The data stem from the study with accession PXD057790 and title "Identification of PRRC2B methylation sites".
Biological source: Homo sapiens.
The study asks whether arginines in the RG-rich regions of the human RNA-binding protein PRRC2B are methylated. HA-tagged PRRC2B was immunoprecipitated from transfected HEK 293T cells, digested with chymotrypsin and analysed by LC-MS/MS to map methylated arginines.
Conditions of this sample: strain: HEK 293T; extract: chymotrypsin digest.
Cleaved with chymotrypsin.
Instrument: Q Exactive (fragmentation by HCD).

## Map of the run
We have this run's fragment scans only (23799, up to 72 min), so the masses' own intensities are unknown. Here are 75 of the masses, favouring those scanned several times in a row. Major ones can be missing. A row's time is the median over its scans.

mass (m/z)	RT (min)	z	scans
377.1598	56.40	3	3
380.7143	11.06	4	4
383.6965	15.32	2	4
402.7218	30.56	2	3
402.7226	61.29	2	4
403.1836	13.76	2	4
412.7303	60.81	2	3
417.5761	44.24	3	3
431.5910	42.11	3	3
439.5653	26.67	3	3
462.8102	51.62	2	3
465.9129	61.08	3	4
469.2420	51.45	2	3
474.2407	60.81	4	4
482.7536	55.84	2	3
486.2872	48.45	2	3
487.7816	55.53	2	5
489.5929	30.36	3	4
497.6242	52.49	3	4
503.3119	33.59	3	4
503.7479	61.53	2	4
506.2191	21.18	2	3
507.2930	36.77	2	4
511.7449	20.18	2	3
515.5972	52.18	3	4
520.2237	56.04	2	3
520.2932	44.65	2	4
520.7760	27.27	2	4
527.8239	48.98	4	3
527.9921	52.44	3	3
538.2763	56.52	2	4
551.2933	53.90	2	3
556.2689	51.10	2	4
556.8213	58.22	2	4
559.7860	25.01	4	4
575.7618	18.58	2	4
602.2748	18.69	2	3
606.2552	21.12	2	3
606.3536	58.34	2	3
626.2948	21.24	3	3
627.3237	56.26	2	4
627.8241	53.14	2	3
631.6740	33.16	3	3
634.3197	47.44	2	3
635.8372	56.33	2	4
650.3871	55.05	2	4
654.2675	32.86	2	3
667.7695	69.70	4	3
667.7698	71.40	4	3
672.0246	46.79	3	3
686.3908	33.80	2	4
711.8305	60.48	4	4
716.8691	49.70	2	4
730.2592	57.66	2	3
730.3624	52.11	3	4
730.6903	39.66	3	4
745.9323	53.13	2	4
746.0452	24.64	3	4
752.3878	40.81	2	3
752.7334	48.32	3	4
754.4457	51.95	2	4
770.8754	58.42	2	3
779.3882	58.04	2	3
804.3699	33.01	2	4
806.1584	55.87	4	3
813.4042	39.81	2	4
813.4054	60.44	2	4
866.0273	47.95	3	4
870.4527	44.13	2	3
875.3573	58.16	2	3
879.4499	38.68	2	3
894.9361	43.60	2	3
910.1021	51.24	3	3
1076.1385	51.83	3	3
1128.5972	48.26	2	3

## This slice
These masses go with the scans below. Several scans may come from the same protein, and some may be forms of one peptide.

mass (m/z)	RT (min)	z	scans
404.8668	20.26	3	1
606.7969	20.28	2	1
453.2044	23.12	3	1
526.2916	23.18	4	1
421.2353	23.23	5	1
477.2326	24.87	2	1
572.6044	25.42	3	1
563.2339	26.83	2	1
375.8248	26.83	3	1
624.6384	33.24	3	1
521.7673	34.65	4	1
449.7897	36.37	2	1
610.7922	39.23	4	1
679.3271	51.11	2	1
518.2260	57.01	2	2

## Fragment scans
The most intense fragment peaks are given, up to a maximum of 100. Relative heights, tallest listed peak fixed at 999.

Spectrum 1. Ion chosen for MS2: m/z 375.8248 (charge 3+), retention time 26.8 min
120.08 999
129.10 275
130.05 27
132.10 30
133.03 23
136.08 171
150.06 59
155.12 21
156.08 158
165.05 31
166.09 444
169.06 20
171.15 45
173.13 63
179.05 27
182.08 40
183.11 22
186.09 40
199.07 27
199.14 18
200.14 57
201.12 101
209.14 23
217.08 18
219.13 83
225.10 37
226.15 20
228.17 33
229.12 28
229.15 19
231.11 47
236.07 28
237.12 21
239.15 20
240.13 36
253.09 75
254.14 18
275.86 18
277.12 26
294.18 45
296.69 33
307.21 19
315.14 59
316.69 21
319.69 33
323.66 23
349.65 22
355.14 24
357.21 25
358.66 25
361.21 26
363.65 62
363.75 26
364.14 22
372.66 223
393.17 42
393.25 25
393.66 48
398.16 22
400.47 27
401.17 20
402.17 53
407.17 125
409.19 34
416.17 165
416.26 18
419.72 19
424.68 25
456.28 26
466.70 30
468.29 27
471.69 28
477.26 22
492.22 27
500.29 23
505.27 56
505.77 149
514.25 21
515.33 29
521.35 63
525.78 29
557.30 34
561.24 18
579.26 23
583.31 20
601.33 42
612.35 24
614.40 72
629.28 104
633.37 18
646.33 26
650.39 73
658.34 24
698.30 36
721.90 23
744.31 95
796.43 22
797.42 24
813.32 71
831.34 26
Potential peptides:
1. DHRYGDSEF | high
Protein: Heterogeneous nuclear ribonucleoprotein F (HNRNPF, P52597)
Assigned peaks: 166.09 is y1, 253.09 is b2, 409.19 is b3, 629.28 is b5, 315.14 is b5(2+), 744.31 is b6, 372.66 is b6(2+), 831.34 is b7, 416.17 is b7(2+), 277.12 is y2-H2O, 363.65 is b6-H2O(2+), 813.32 is b7-H2O, 407.17 is b7-H2O(2+), 471.69 is b8-H2O(2+), 225.10 is a2, 199.07 is SE-H2O internal, 217.08 is SE internal, 492.22 is RYGD internal, 514.25 is HRYG internal, 120.08 is imm F, 136.08 is imm Y

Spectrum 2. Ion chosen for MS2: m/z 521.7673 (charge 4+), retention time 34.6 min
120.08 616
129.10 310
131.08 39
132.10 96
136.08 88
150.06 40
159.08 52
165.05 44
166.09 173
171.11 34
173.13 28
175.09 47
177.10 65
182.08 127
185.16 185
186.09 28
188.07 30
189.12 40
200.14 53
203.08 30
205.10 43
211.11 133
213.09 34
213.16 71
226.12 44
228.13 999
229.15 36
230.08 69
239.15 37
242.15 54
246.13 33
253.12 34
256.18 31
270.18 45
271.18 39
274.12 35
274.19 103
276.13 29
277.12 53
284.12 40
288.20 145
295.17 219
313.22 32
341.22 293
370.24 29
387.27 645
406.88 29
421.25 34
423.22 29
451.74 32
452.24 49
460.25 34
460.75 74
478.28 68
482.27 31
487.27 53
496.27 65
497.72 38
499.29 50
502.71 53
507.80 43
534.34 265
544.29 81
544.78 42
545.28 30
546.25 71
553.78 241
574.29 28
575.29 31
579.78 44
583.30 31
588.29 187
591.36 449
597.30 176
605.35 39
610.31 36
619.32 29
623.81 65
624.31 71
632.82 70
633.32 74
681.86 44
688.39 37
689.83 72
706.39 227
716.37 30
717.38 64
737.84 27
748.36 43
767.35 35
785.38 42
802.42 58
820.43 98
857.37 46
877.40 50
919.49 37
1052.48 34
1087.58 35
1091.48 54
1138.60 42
Potential peptides:
1. VLKHSGPNSADSANDGFVRL | high
Protein: Heterogeneous nuclear ribonucleoprotein F (HNRNPF, P52597)
Assigned peaks: 132.10 is y1, 288.20 is y2, 387.27 is y3, 534.34 is y4, 591.36 is y5, 706.39 is y6, 820.43 is y7, 213.16 is b2, 460.75 is b9(2+), 496.27 is b10(2+), 553.78 is b11(2+), 597.30 is b12(2+), 632.82 is b13(2+), 689.83 is b14(2+), 271.18 is y2-NH3, 370.24 is y3-NH3, 802.42 is y7-H2O, 451.74 is b9-H2O(2+), 452.24 is b9-NH3(2+), 487.27 is b10-H2O(2+), 544.78 is b11-H2O(2+), 545.28 is b11-NH3(2+), 588.29 is b12-H2O(2+), 623.81 is b13-H2O(2+), 624.31 is b13-NH3(2+), 767.35 is b16-NH3(2+), 185.16 is a2, 131.08 is SA-CO internal, 159.08 is SA internal, 177.10 is GF-CO internal, 186.09 is AN internal, 205.10 is GF internal, 230.08 is ND internal, 256.18 is VR internal, 120.08 is imm F, 633.32 is b13(2+) iso1

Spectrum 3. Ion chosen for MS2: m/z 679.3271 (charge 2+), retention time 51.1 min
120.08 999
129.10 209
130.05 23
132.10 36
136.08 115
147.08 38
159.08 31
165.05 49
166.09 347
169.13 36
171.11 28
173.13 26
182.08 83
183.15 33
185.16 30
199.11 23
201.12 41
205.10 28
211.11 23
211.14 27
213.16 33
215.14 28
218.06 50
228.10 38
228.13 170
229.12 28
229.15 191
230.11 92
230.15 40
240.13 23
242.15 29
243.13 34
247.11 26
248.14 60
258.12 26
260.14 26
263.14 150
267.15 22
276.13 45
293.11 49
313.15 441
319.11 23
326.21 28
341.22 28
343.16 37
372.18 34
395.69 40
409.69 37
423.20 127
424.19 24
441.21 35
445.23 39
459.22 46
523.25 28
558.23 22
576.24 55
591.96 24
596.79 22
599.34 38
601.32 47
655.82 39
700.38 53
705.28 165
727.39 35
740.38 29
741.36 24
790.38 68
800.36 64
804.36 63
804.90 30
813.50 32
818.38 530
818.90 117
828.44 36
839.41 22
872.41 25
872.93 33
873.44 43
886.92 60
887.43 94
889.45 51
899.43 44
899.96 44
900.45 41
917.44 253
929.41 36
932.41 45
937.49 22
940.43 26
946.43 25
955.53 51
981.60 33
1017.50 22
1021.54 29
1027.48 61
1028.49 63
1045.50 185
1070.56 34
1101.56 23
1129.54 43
Potential peptides:
1. GC(+57.02)TKEEIVQFF | high
Protein: Heterogeneous nuclear ribonucleoprotein F (HNRNPF, P52597)
Assigned peaks: 166.09 is y1, 313.15 is y2, 441.21 is y3, 218.06 is b2, 319.11 is b3, 576.24 is b5, 705.28 is b6, 818.38 is b7, 409.69 is b7(2+), 917.44 is b8, 459.22 is b8(2+), 1045.50 is b9, 523.25 is b9(2+), 596.79 is b10(2+), 423.20 is y3-H2O, 1021.54 is y8-H2O, 558.23 is b5-H2O, 800.36 is b7-H2O, 899.43 is b8-H2O, 1027.48 is b9-H2O, 790.38 is a7, 889.45 is a8, 1017.50 is a9, 185.16 is IV-CO internal, 213.16 is IV internal, 215.14 is EI-CO internal, 228.13 is VQ internal, 230.15 is TK internal, 243.13 is EI internal, 248.14 is QF-CO internal, 276.13 is QF internal, 341.22 is IVQ internal, 372.18 is EEI internal, 120.08 is imm F, 1028.49 is b9-H2O iso1

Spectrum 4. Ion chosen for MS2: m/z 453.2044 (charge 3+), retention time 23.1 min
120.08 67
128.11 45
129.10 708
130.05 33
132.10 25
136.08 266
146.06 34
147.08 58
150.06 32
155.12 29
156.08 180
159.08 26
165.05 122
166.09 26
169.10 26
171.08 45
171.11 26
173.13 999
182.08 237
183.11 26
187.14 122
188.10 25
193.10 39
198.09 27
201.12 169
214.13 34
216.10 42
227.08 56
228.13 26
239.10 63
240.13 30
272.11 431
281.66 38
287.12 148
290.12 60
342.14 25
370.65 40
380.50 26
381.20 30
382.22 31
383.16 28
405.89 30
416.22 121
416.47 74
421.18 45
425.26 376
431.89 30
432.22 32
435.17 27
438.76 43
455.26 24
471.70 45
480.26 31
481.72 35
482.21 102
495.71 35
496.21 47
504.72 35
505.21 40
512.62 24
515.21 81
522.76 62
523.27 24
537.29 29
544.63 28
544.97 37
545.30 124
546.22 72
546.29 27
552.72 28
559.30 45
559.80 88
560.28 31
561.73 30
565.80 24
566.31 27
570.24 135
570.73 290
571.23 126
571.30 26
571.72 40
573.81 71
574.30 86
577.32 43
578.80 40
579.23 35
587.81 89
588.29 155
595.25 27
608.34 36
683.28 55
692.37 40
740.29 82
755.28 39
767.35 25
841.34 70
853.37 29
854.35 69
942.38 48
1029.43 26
Potential peptides:
1. TVQSTTGHC(+57.02)VHM | high
Protein: Heterogeneous nuclear ribonucleoprotein F (HNRNPF, P52597)
Assigned peaks: 150.06 is y1, 287.12 is y2, 546.22 is y4, 683.28 is y5, 342.14 is y5(2+), 740.29 is y6, 370.65 is y6(2+), 841.34 is y7, 421.18 is y7(2+), 942.38 is y8, 471.70 is y8(2+), 1029.43 is y9, 515.21 is y9(2+), 201.12 is b2, 416.22 is b4, 570.24 is y10-H2O(2+), 570.73 is y10-NH3(2+), 183.11 is b2-H2O, 173.13 is a2

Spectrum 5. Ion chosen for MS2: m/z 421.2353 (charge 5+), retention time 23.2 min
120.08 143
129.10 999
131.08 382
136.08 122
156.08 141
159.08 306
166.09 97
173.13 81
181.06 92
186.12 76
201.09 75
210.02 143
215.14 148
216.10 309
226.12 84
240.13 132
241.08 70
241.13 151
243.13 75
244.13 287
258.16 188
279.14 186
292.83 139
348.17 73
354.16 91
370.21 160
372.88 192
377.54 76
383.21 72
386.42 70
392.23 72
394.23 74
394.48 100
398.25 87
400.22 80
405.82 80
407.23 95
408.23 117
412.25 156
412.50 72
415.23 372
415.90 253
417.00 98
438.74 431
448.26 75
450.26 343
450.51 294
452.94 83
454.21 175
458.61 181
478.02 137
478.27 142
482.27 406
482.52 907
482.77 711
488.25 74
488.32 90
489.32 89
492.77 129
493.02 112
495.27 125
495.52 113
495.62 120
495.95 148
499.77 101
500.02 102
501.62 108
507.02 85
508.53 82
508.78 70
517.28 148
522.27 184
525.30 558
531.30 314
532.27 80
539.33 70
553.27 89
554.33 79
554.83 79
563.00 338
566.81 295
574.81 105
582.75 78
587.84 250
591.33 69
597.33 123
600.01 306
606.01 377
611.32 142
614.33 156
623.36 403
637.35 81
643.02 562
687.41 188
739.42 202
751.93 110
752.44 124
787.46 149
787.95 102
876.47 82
Potential peptides:
1. ASQELAEKALGKHKERIGH | high
Protein: Heterogeneous nuclear ribonucleoprotein F (HNRNPF, P52597)
Assigned peaks: 156.08 is y1, 611.32 is y5, 739.42 is y6, 370.21 is y6(2+), 876.47 is y7, 438.74 is y7(2+), 292.83 is y7(3+), 531.30 is y9(2+), 587.84 is y10(2+), 392.23 is y10(3+), 623.36 is y11(2+), 687.41 is y12(2+), 458.61 is y12(3+), 751.93 is y13(2+), 501.62 is y13(3+), 525.30 is y14(3+), 563.00 is y15(3+), 606.01 is y16(3+), 159.08 is b2, 131.08 is a2, 400.22 is AEKA internal

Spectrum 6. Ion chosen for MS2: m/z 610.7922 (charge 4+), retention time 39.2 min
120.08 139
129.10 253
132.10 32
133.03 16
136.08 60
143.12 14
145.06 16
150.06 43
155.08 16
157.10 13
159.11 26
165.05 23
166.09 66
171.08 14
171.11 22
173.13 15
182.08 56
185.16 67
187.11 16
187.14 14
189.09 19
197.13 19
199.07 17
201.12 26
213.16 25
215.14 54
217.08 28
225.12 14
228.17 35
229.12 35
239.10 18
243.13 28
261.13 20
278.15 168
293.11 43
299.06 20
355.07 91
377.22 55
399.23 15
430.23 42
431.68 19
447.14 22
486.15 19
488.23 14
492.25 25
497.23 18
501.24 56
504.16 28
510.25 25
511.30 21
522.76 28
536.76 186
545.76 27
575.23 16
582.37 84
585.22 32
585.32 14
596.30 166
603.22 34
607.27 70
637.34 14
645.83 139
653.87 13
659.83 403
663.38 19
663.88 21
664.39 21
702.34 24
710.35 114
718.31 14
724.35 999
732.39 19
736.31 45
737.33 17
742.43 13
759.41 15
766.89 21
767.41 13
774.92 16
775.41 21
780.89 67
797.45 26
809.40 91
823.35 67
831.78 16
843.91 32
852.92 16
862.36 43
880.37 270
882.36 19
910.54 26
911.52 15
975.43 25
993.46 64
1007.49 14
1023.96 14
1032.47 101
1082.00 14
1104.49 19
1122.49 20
Potential peptides:
1. TREGRQSGEAFVELGSEDDVKM | high
Protein: Heterogeneous nuclear ribonucleoprotein F (HNRNPF, P52597)
Assigned peaks: 150.06 is y1, 278.15 is y2, 377.22 is y3, 492.25 is y4, 607.27 is y5, 736.31 is y6, 823.35 is y7, 880.37 is y8, 993.46 is y9, 497.23 is y9(2+), 501.24 is b9(2+), 536.76 is b10(2+), 659.83 is b12(2+), 724.35 is b13(2+), 780.89 is b14(2+), 809.40 is b15(2+), 852.92 is b16(2+), 1032.47 is b19(2+), 1082.00 is b20(2+), 261.13 is y2-NH3, 718.31 is y6-H2O, 862.36 is y8-H2O, 431.68 is y8-H2O(2+), 488.23 is y9-H2O(2+), 1104.49 is y10-H2O, 843.91 is b16-H2O(2+), 1023.96 is b19-NH3(2+), 143.12 is LG-CO internal, 145.06 is SG internal, 171.11 is LG internal, 189.09 is SE-CO internal, 199.07 is SE-H2O internal, 201.12 is VE-CO internal, 215.14 is EL-CO internal, 217.08 is SE internal, 225.12 is EL-H2O internal, 228.17 is VK internal, 229.12 is VE internal, 243.13 is EL internal, 399.23 is VELG internal, 447.14 is SEDD internal, 120.08 is imm F

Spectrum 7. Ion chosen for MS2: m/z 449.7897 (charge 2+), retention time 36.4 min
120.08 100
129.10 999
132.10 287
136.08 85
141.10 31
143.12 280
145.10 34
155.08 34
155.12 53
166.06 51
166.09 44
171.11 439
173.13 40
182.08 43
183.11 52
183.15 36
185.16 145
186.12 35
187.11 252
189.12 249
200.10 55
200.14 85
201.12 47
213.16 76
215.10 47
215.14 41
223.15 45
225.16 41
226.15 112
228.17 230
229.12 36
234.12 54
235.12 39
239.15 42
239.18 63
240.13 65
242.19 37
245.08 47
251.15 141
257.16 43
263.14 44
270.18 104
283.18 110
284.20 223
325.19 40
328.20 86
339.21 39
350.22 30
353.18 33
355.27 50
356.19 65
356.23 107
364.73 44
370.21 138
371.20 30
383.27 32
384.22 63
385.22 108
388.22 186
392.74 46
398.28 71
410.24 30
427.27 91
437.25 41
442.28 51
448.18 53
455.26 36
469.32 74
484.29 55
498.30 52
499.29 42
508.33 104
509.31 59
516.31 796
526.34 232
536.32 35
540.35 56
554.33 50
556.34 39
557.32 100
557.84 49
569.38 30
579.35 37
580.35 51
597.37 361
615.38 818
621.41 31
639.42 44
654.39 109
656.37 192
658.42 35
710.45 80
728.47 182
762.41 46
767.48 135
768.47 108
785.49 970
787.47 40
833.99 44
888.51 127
Potential peptides:
1. IGIVKQAGL | high
Protein: Heterogeneous nuclear ribonucleoprotein F (HNRNPF, P52597)
Assigned peaks: 132.10 is y1, 189.12 is y2, 388.22 is y4, 516.31 is y5, 615.38 is y6, 728.47 is y7, 364.73 is y7(2+), 785.49 is y8, 171.11 is b2, 284.20 is b3, 383.27 is b4, 639.42 is b6, 710.45 is b7, 767.48 is b8, 370.21 is y4-H2O, 371.20 is y4-NH3, 499.29 is y5-NH3, 768.47 is y8-NH3, 621.41 is b6-H2O, 143.12 is a2, 355.27 is a4, 185.16 is IV-CO internal, 200.10 is QA internal, 213.16 is IV internal, 228.17 is VK internal, 257.16 is KQ internal, 270.18 is GIV internal, 328.20 is KQA internal, 356.23 is VKQ internal, 385.22 is KQAG internal, 398.28 is GIVK internal, 427.27 is VKQA internal, 469.32 is IVKQ internal

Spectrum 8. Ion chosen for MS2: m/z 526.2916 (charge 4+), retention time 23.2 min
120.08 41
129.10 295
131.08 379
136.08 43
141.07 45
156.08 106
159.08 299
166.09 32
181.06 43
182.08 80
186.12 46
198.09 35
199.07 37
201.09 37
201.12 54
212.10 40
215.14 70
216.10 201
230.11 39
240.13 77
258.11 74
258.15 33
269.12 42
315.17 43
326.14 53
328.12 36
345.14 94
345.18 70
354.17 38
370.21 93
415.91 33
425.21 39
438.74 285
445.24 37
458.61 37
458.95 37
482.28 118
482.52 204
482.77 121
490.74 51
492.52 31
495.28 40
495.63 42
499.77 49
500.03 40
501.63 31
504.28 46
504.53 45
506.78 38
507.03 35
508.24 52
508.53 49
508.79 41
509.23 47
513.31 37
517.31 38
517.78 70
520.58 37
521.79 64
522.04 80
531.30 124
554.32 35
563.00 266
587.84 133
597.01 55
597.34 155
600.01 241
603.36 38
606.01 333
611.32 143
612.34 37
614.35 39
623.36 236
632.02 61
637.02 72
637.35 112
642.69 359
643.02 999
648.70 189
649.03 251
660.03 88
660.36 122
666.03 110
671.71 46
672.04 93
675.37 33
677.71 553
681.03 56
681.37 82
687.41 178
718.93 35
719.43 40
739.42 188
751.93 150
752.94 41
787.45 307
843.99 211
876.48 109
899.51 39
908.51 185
The same neutral mass as scan 5, in a different charge state and at about the same time. The peaks in common include scan 5's y10(2+), y11(2+), y12(2+), y12(3+), y13(2+), y13(3+), y15(3+) and y16(3+).
Potential peptides:
1. ASQELAEKALGKHKERIGH | high
Protein: Heterogeneous nuclear ribonucleoprotein F (HNRNPF, P52597)
Assigned peaks: 156.08 is y1, 611.32 is y5, 739.42 is y6, 370.21 is y6(2+), 876.48 is y7, 438.74 is y7(2+), 531.30 is y9(2+), 587.84 is y10(2+), 623.36 is y11(2+), 415.91 is y11(3+), 687.41 is y12(2+), 458.61 is y12(3+), 751.93 is y13(2+), 501.63 is y13(3+), 787.45 is y14(2+), 843.99 is y15(2+), 563.00 is y15(3+), 908.51 is y16(2+), 606.01 is y16(3+), 648.70 is y17(3+), 677.71 is y18(3+), 508.53 is y18(4+), 159.08 is b2, 899.51 is y16-H2O(2+), 141.07 is b2-H2O, 131.08 is a2, 521.79 is parent-H2O(4+), 522.04 is parent-NH3(4+), 186.12 is GK internal, 198.09 is SQ-H2O internal, 201.09 is AE internal, 216.10 is SQ internal, 230.11 is QE-CO internal, 240.13 is EK-H2O internal, 258.11 is QE internal, 258.15 is EK internal, 345.14 is SQE internal, 458.95 is y12(3+) iso1, 508.79 is y18(4+) iso1, 649.03 is y17(3+) iso1

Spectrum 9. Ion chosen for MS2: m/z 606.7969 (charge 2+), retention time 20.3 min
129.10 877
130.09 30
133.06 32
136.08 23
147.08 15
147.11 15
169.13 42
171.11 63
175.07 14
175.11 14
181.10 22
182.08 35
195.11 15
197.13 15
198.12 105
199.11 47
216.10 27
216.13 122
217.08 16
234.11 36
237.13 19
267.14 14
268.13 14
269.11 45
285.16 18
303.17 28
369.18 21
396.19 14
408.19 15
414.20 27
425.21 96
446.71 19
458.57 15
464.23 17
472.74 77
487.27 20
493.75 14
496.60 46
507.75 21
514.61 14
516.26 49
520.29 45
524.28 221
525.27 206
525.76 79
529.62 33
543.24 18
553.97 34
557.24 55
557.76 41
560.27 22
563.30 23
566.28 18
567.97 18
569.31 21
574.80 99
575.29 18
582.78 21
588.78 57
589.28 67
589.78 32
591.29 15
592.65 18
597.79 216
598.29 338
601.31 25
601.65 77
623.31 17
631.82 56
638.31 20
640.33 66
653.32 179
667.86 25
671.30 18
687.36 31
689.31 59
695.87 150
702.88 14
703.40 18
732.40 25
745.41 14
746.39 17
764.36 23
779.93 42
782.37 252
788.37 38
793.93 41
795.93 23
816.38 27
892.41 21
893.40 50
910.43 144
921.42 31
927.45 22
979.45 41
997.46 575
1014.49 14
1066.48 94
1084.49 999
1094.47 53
Potential peptides:
1. KSSQEEVRSY | high
Protein: Heterogeneous nuclear ribonucleoprotein F (HNRNPF, P52597)
Assigned peaks: 182.08 is y1, 269.11 is y2, 425.21 is y3, 524.28 is y4, 653.32 is y5, 782.37 is y6, 910.43 is y7, 997.46 is y8, 1084.49 is y9, 216.13 is b2, 303.17 is b3, 560.27 is b5, 689.31 is b6, 788.37 is b7, 472.74 is b8(2+), 516.26 is b9(2+), 408.19 is y3-NH3, 764.36 is y6-H2O, 892.41 is y7-H2O, 893.40 is y7-NH3, 446.71 is y7-H2O(2+), 979.45 is y8-H2O, 1066.48 is y9-H2O, 198.12 is b2-H2O, 199.11 is b2-NH3, 285.16 is b3-H2O, 414.20 is b4-NH3, 543.24 is b5-NH3, 671.30 is b6-H2O, 927.45 is b8-NH3, 464.23 is b8-NH3(2+), 1014.49 is b9-NH3, 507.75 is b9-NH3(2+), 597.79 is parent-H2O(2+), 598.29 is parent-NH3(2+), 147.08 is SS-CO internal, 175.07 is SS internal, 216.10 is SQ internal, 136.08 is imm Y

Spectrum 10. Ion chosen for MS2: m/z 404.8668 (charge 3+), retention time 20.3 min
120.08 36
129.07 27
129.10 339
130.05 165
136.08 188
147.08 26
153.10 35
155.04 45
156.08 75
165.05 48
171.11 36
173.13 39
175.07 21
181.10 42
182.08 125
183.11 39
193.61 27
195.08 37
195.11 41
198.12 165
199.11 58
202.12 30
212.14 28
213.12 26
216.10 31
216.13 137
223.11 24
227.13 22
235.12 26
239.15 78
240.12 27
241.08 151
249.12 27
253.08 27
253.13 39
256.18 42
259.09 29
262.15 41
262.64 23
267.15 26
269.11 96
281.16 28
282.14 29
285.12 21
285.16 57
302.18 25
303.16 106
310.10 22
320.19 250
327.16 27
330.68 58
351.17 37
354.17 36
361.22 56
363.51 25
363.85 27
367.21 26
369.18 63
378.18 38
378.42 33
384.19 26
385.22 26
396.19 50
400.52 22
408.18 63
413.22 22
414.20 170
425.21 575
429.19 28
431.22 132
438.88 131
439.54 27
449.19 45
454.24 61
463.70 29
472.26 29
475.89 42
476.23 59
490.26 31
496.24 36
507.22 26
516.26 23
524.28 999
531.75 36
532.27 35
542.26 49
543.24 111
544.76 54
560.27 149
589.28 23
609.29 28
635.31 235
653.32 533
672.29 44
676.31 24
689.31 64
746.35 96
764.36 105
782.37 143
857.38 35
Same neutral mass as scan 9, in a different charge state and at about the same time. Shared peaks include that scan's b6, b9(2+), y1, y2, y3, y4, y5 and y6.
Potential peptides:
1. KSSQEEVRSY | high
Protein: Heterogeneous nuclear ribonucleoprotein F (HNRNPF, P52597)
Assigned peaks: 182.08 is y1, 269.11 is y2, 425.21 is y3, 524.28 is y4, 262.64 is y4(2+), 653.32 is y5, 327.16 is y5(2+), 782.37 is y6, 216.13 is b2, 303.16 is b3, 431.22 is b4, 560.27 is b5, 689.31 is b6, 516.26 is b9(2+), 408.18 is y3-NH3, 635.31 is y5-H2O, 764.36 is y6-H2O, 198.12 is b2-H2O, 199.11 is b2-NH3, 285.16 is b3-H2O, 413.22 is b4-H2O, 414.20 is b4-NH3, 542.26 is b5-H2O, 543.24 is b5-NH3, 672.29 is b6-NH3, 147.08 is SS-CO internal, 175.07 is SS internal, 216.10 is SQ internal, 241.08 is EE-H2O internal, 256.18 is VR internal, 259.09 is EE internal, 367.21 is EVR-H2O internal, 385.22 is EVR internal, 136.08 is imm Y

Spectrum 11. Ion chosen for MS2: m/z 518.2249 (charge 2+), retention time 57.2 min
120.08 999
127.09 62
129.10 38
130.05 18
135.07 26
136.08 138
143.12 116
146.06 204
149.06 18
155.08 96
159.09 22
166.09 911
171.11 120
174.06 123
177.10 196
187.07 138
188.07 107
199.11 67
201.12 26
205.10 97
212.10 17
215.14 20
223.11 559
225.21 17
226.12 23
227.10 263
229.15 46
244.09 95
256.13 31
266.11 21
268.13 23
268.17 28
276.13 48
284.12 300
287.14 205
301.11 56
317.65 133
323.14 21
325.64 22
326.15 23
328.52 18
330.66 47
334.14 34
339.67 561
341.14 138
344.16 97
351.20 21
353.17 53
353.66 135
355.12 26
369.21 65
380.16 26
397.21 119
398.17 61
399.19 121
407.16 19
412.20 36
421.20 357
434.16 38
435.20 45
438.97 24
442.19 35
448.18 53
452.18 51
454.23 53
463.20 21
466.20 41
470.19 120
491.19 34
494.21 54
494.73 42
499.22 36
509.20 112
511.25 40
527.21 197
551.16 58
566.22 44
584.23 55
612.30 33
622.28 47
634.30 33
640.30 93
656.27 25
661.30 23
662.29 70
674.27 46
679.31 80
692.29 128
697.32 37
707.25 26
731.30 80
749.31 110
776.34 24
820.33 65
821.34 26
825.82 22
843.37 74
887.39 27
Potential peptides:
1. (+42.01)-MLGPEGGEGF | fairly high
Protein: Heterogeneous nuclear ribonucleoprotein F (HNRNPF, P52597)
Assigned peaks: 166.09 is y1, 223.11 is y2, 692.29 is y7, 749.31 is y8, 174.06 is b1, 287.14 is b2, 344.16 is b3, 205.10 is y2-H2O, 334.14 is y3-H2O, 448.18 is y5-H2O, 674.27 is y7-H2O, 731.30 is y8-H2O, 326.15 is b3-H2O, 146.06 is a1, 244.09 is EGG internal, 266.11 is GPE-H2O internal, 268.17 is LGP internal, 284.12 is GPE internal, 301.11 is GGEG internal, 341.14 is GPEG internal, 397.21 is LGPE internal, 470.19 is PEGGE internal, 527.21 is PEGGEG internal, 120.08 is imm F

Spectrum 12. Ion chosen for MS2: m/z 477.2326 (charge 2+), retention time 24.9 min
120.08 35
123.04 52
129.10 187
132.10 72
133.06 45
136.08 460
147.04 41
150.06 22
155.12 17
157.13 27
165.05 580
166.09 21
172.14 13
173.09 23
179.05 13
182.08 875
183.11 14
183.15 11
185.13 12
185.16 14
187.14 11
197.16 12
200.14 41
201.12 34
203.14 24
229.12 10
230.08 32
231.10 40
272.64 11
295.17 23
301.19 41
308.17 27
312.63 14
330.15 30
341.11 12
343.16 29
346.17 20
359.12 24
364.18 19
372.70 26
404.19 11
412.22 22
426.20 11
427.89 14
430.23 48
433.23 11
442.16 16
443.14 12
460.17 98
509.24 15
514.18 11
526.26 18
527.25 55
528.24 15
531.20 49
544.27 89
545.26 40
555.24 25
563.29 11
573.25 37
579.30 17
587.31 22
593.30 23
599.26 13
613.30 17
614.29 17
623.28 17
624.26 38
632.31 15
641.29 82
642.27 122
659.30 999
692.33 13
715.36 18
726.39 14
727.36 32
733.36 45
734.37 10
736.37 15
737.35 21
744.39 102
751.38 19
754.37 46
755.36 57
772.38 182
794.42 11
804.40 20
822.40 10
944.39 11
Potential peptides:
1. KATENDIY | high
Protein: Heterogeneous nuclear ribonucleoprotein F (HNRNPF, P52597)
Assigned peaks: 182.08 is y1, 295.17 is y2, 200.14 is b2, 301.19 is b3, 430.23 is b4, 544.27 is b5, 272.64 is b5(2+), 659.30 is b6, 330.15 is b6(2+), 772.38 is b7, 183.11 is b2-NH3, 412.22 is b4-H2O, 526.26 is b5-H2O, 527.25 is b5-NH3, 641.29 is b6-H2O, 642.27 is b6-NH3, 754.37 is b7-H2O, 755.36 is b7-NH3, 172.14 is a2, 744.39 is a7, 173.09 is AT internal, 201.12 is DI-CO internal, 229.12 is DI internal, 230.08 is ND internal, 231.10 is TE internal, 341.11 is END-H2O internal, 343.16 is NDI internal, 359.12 is END internal, 460.17 is TEND internal, 136.08 is imm Y

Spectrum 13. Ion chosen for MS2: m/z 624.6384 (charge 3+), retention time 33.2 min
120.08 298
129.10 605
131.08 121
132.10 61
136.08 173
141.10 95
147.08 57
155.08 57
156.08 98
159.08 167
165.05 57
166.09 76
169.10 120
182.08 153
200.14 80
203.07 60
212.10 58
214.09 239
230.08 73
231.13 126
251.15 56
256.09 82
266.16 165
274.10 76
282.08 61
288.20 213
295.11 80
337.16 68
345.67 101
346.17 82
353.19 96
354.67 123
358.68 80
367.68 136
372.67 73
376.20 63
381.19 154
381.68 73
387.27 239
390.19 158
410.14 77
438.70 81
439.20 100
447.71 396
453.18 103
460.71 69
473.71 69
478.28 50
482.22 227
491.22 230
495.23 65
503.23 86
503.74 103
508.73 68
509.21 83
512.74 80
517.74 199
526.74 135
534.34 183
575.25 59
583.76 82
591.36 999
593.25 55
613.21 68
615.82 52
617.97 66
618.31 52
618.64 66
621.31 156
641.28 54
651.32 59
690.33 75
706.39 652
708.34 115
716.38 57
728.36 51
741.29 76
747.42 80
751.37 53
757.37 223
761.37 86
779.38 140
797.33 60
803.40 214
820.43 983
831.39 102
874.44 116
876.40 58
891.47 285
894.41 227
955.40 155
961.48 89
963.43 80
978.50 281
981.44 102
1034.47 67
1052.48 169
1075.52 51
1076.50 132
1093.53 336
Against scan 2, the neutral mass is about 212.15 Da lighter. Shared peaks include scan 2's y1, y2, y3, y4, y5, y6 and y7. Shifted by that mass, divided by the ion's charge: scan 2's b9(2+) to 354.67 (b7(2+) here), b10(2+) to 390.19 (b8(2+) here), b11(2+) to 447.71 (b9(2+) here), b12(2+) to 491.22 (b10(2+) here), b13(2+) to 526.74 (b11(2+) here).
Potential peptides:
1. KHSGPNSADSANDGFVRL | high
Protein: Heterogeneous nuclear ribonucleoprotein F (HNRNPF, P52597)
Assigned peaks: 132.10 is y1, 288.20 is y2, 387.27 is y3, 534.34 is y4, 591.36 is y5, 706.39 is y6, 820.43 is y7, 891.47 is y8, 978.50 is y9, 1093.53 is y10, 266.16 is b2, 353.19 is b3, 621.31 is b6, 708.34 is b7, 354.67 is b7(2+), 779.38 is b8, 390.19 is b8(2+), 894.41 is b9, 447.71 is b9(2+), 981.44 is b10, 491.22 is b10(2+), 1052.48 is b11, 526.74 is b11(2+), 583.76 is b12(2+), 641.28 is b13(2+), 803.40 is y7-NH3, 874.44 is y8-NH3, 961.48 is y9-NH3, 1075.52 is y10-H2O, 1076.50 is y10-NH3, 690.33 is b7-H2O, 345.67 is b7-H2O(2+), 761.37 is b8-H2O, 381.19 is b8-H2O(2+), 381.68 is b8-NH3(2+), 876.40 is b9-H2O, 438.70 is b9-H2O(2+), 439.20 is b9-NH3(2+), 963.43 is b10-H2O, 482.22 is b10-H2O(2+), 1034.47 is b11-H2O, 517.74 is b11-H2O(2+), 575.25 is b12-NH3(2+), 618.64 is parent-H2O(3+), 131.08 is SA-CO internal, 155.08 is GP internal, 159.08 is SA internal, 203.07 is DS internal, 212.10 is PN internal, 230.08 is ND internal, 256.09 is SAD-H2O internal, 274.10 is SAD internal, 120.08 is imm F

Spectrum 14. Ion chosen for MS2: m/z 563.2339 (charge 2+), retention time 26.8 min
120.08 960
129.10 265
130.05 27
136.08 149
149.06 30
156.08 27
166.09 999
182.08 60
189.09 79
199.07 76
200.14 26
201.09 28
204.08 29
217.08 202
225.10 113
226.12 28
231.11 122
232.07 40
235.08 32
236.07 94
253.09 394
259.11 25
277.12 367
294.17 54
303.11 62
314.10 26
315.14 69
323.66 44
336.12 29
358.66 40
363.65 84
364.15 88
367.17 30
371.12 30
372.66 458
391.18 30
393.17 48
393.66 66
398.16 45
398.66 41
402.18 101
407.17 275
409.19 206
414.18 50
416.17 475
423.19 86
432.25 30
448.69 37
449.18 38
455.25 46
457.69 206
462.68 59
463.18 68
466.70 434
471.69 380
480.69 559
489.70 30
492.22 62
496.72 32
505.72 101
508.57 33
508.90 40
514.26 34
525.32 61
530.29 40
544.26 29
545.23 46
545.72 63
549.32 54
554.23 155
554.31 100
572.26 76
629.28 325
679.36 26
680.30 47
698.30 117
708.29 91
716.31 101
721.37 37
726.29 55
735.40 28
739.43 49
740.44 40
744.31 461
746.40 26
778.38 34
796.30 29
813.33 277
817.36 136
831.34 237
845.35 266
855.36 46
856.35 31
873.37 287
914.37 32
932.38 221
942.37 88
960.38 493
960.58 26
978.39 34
The same neutral mass as scan 1, at another charge and at about the same time. The peaks in common include that scan's b3, b5, b5(2+), b6, b6(2+), b7, b7(2+) and y1.
Potential peptides:
1. DHRYGDSEF | high
Protein: Heterogeneous nuclear ribonucleoprotein F (HNRNPF, P52597)
Assigned peaks: 166.09 is y1, 873.37 is y7, 505.72 is y8(2+), 253.09 is b2, 409.19 is b3, 572.26 is b4, 629.28 is b5, 315.14 is b5(2+), 744.31 is b6, 372.66 is b6(2+), 831.34 is b7, 416.17 is b7(2+), 960.38 is b8, 480.69 is b8(2+), 277.12 is y2-H2O, 364.15 is y3-H2O, 855.36 is y7-H2O, 856.35 is y7-NH3, 496.72 is y8-H2O(2+), 235.08 is b2-H2O, 391.18 is b3-H2O, 726.29 is b6-H2O, 363.65 is b6-H2O(2+), 813.33 is b7-H2O, 407.17 is b7-H2O(2+), 942.37 is b8-H2O, 471.69 is b8-H2O(2+), 225.10 is a2, 544.26 is a4, 716.31 is a6, 932.38 is a8, 554.23 is parent-H2O(2+), 189.09 is SE-CO internal, 199.07 is SE-H2O internal, 217.08 is SE internal, 294.17 is HR internal, 336.12 is YGD internal, 492.22 is RYGD internal, 120.08 is imm F, 136.08 is imm Y

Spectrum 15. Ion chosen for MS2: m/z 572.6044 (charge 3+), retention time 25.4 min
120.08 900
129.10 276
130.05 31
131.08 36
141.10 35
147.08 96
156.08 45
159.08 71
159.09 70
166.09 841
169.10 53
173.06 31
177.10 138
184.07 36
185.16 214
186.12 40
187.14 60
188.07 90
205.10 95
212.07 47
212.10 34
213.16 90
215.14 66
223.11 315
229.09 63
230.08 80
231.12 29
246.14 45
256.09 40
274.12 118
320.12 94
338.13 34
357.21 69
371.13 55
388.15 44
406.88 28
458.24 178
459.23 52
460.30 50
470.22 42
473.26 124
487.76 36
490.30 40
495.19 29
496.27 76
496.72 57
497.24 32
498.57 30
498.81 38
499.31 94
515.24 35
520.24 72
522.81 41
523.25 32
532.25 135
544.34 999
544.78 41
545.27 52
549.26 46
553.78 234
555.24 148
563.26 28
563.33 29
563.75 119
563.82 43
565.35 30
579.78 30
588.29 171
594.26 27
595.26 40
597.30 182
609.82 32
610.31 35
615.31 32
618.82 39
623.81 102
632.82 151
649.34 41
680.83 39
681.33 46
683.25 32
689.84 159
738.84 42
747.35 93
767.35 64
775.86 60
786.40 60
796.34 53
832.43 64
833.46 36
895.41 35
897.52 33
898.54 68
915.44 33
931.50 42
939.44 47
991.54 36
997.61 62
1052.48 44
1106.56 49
Compared with scan 2, the neutral mass is about 368.25 Da lighter. Shared peaks include scan 2's b2, b10(2+), b11(2+), b12(2+), b13(2+) and b14(2+). Moved by the same mass: scan 2's y4 to 166.09 (y1 here), y5 to 223.11 (y2 here), y6 to 338.13 (y3 here).
Potential peptides:
1. VLKHSGPNSADSANDGF | high
Protein: Heterogeneous nuclear ribonucleoprotein F (HNRNPF, P52597)
Assigned peaks: 166.09 is y1, 223.11 is y2, 338.13 is y3, 213.16 is b2, 833.46 is b8, 496.27 is b10(2+), 1106.56 is b11, 553.78 is b11(2+), 597.30 is b12(2+), 632.82 is b13(2+), 689.84 is b14(2+), 747.35 is b15(2+), 775.86 is b16(2+), 205.10 is y2-H2O, 320.12 is y3-H2O, 460.30 is b4-H2O, 544.78 is b11-H2O(2+), 545.27 is b11-NH3(2+), 588.29 is b12-H2O(2+), 623.81 is b13-H2O(2+), 681.33 is b14-NH3(2+), 738.84 is b15-NH3(2+), 767.35 is b16-NH3(2+), 185.16 is a2, 131.08 is SA-CO internal, 159.08 is SA internal, 173.06 is DG internal, 212.10 is PN internal, 230.08 is ND internal, 388.15 is NSAD internal, 120.08 is imm F

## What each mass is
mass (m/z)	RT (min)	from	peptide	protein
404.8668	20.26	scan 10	KSSQEEVRSY	HNRNPF
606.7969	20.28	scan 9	KSSQEEVRSY	HNRNPF
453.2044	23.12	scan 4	TVQSTTGHC(+57.02)VHM	HNRNPF
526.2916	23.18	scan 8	ASQELAEKALGKHKERIGH	HNRNPF
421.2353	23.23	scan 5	ASQELAEKALGKHKERIGH	HNRNPF
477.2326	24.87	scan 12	KATENDIY	HNRNPF
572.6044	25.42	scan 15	VLKHSGPNSADSANDGF	HNRNPF
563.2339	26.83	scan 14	DHRYGDSEF	HNRNPF
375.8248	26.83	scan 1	DHRYGDSEF	HNRNPF
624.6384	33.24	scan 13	KHSGPNSADSANDGFVRL	HNRNPF
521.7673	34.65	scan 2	VLKHSGPNSADSANDGFVRL	HNRNPF
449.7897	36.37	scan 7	IGIVKQAGL	HNRNPF
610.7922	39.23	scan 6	TREGRQSGEAFVELGSEDDVKM	HNRNPF
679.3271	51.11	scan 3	GC(+57.02)TKEEIVQFF	HNRNPF
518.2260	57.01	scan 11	(+42.01)-MLGPEGGEGF	HNRNPF

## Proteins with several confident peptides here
- Scans 1, 2, 3, 4, 5, 6, 7, 8, 9, 10, 11, 12, 13, 14 and 15: 12 peptides of Heterogeneous nuclear ribonucleoprotein F (HNRNPF, P52597). These scans cover residues 2-11, 48-69, 96-115, 121-131, 160-178, 185-194, 220-228, 273-293 and 299-306 of its 415 residues.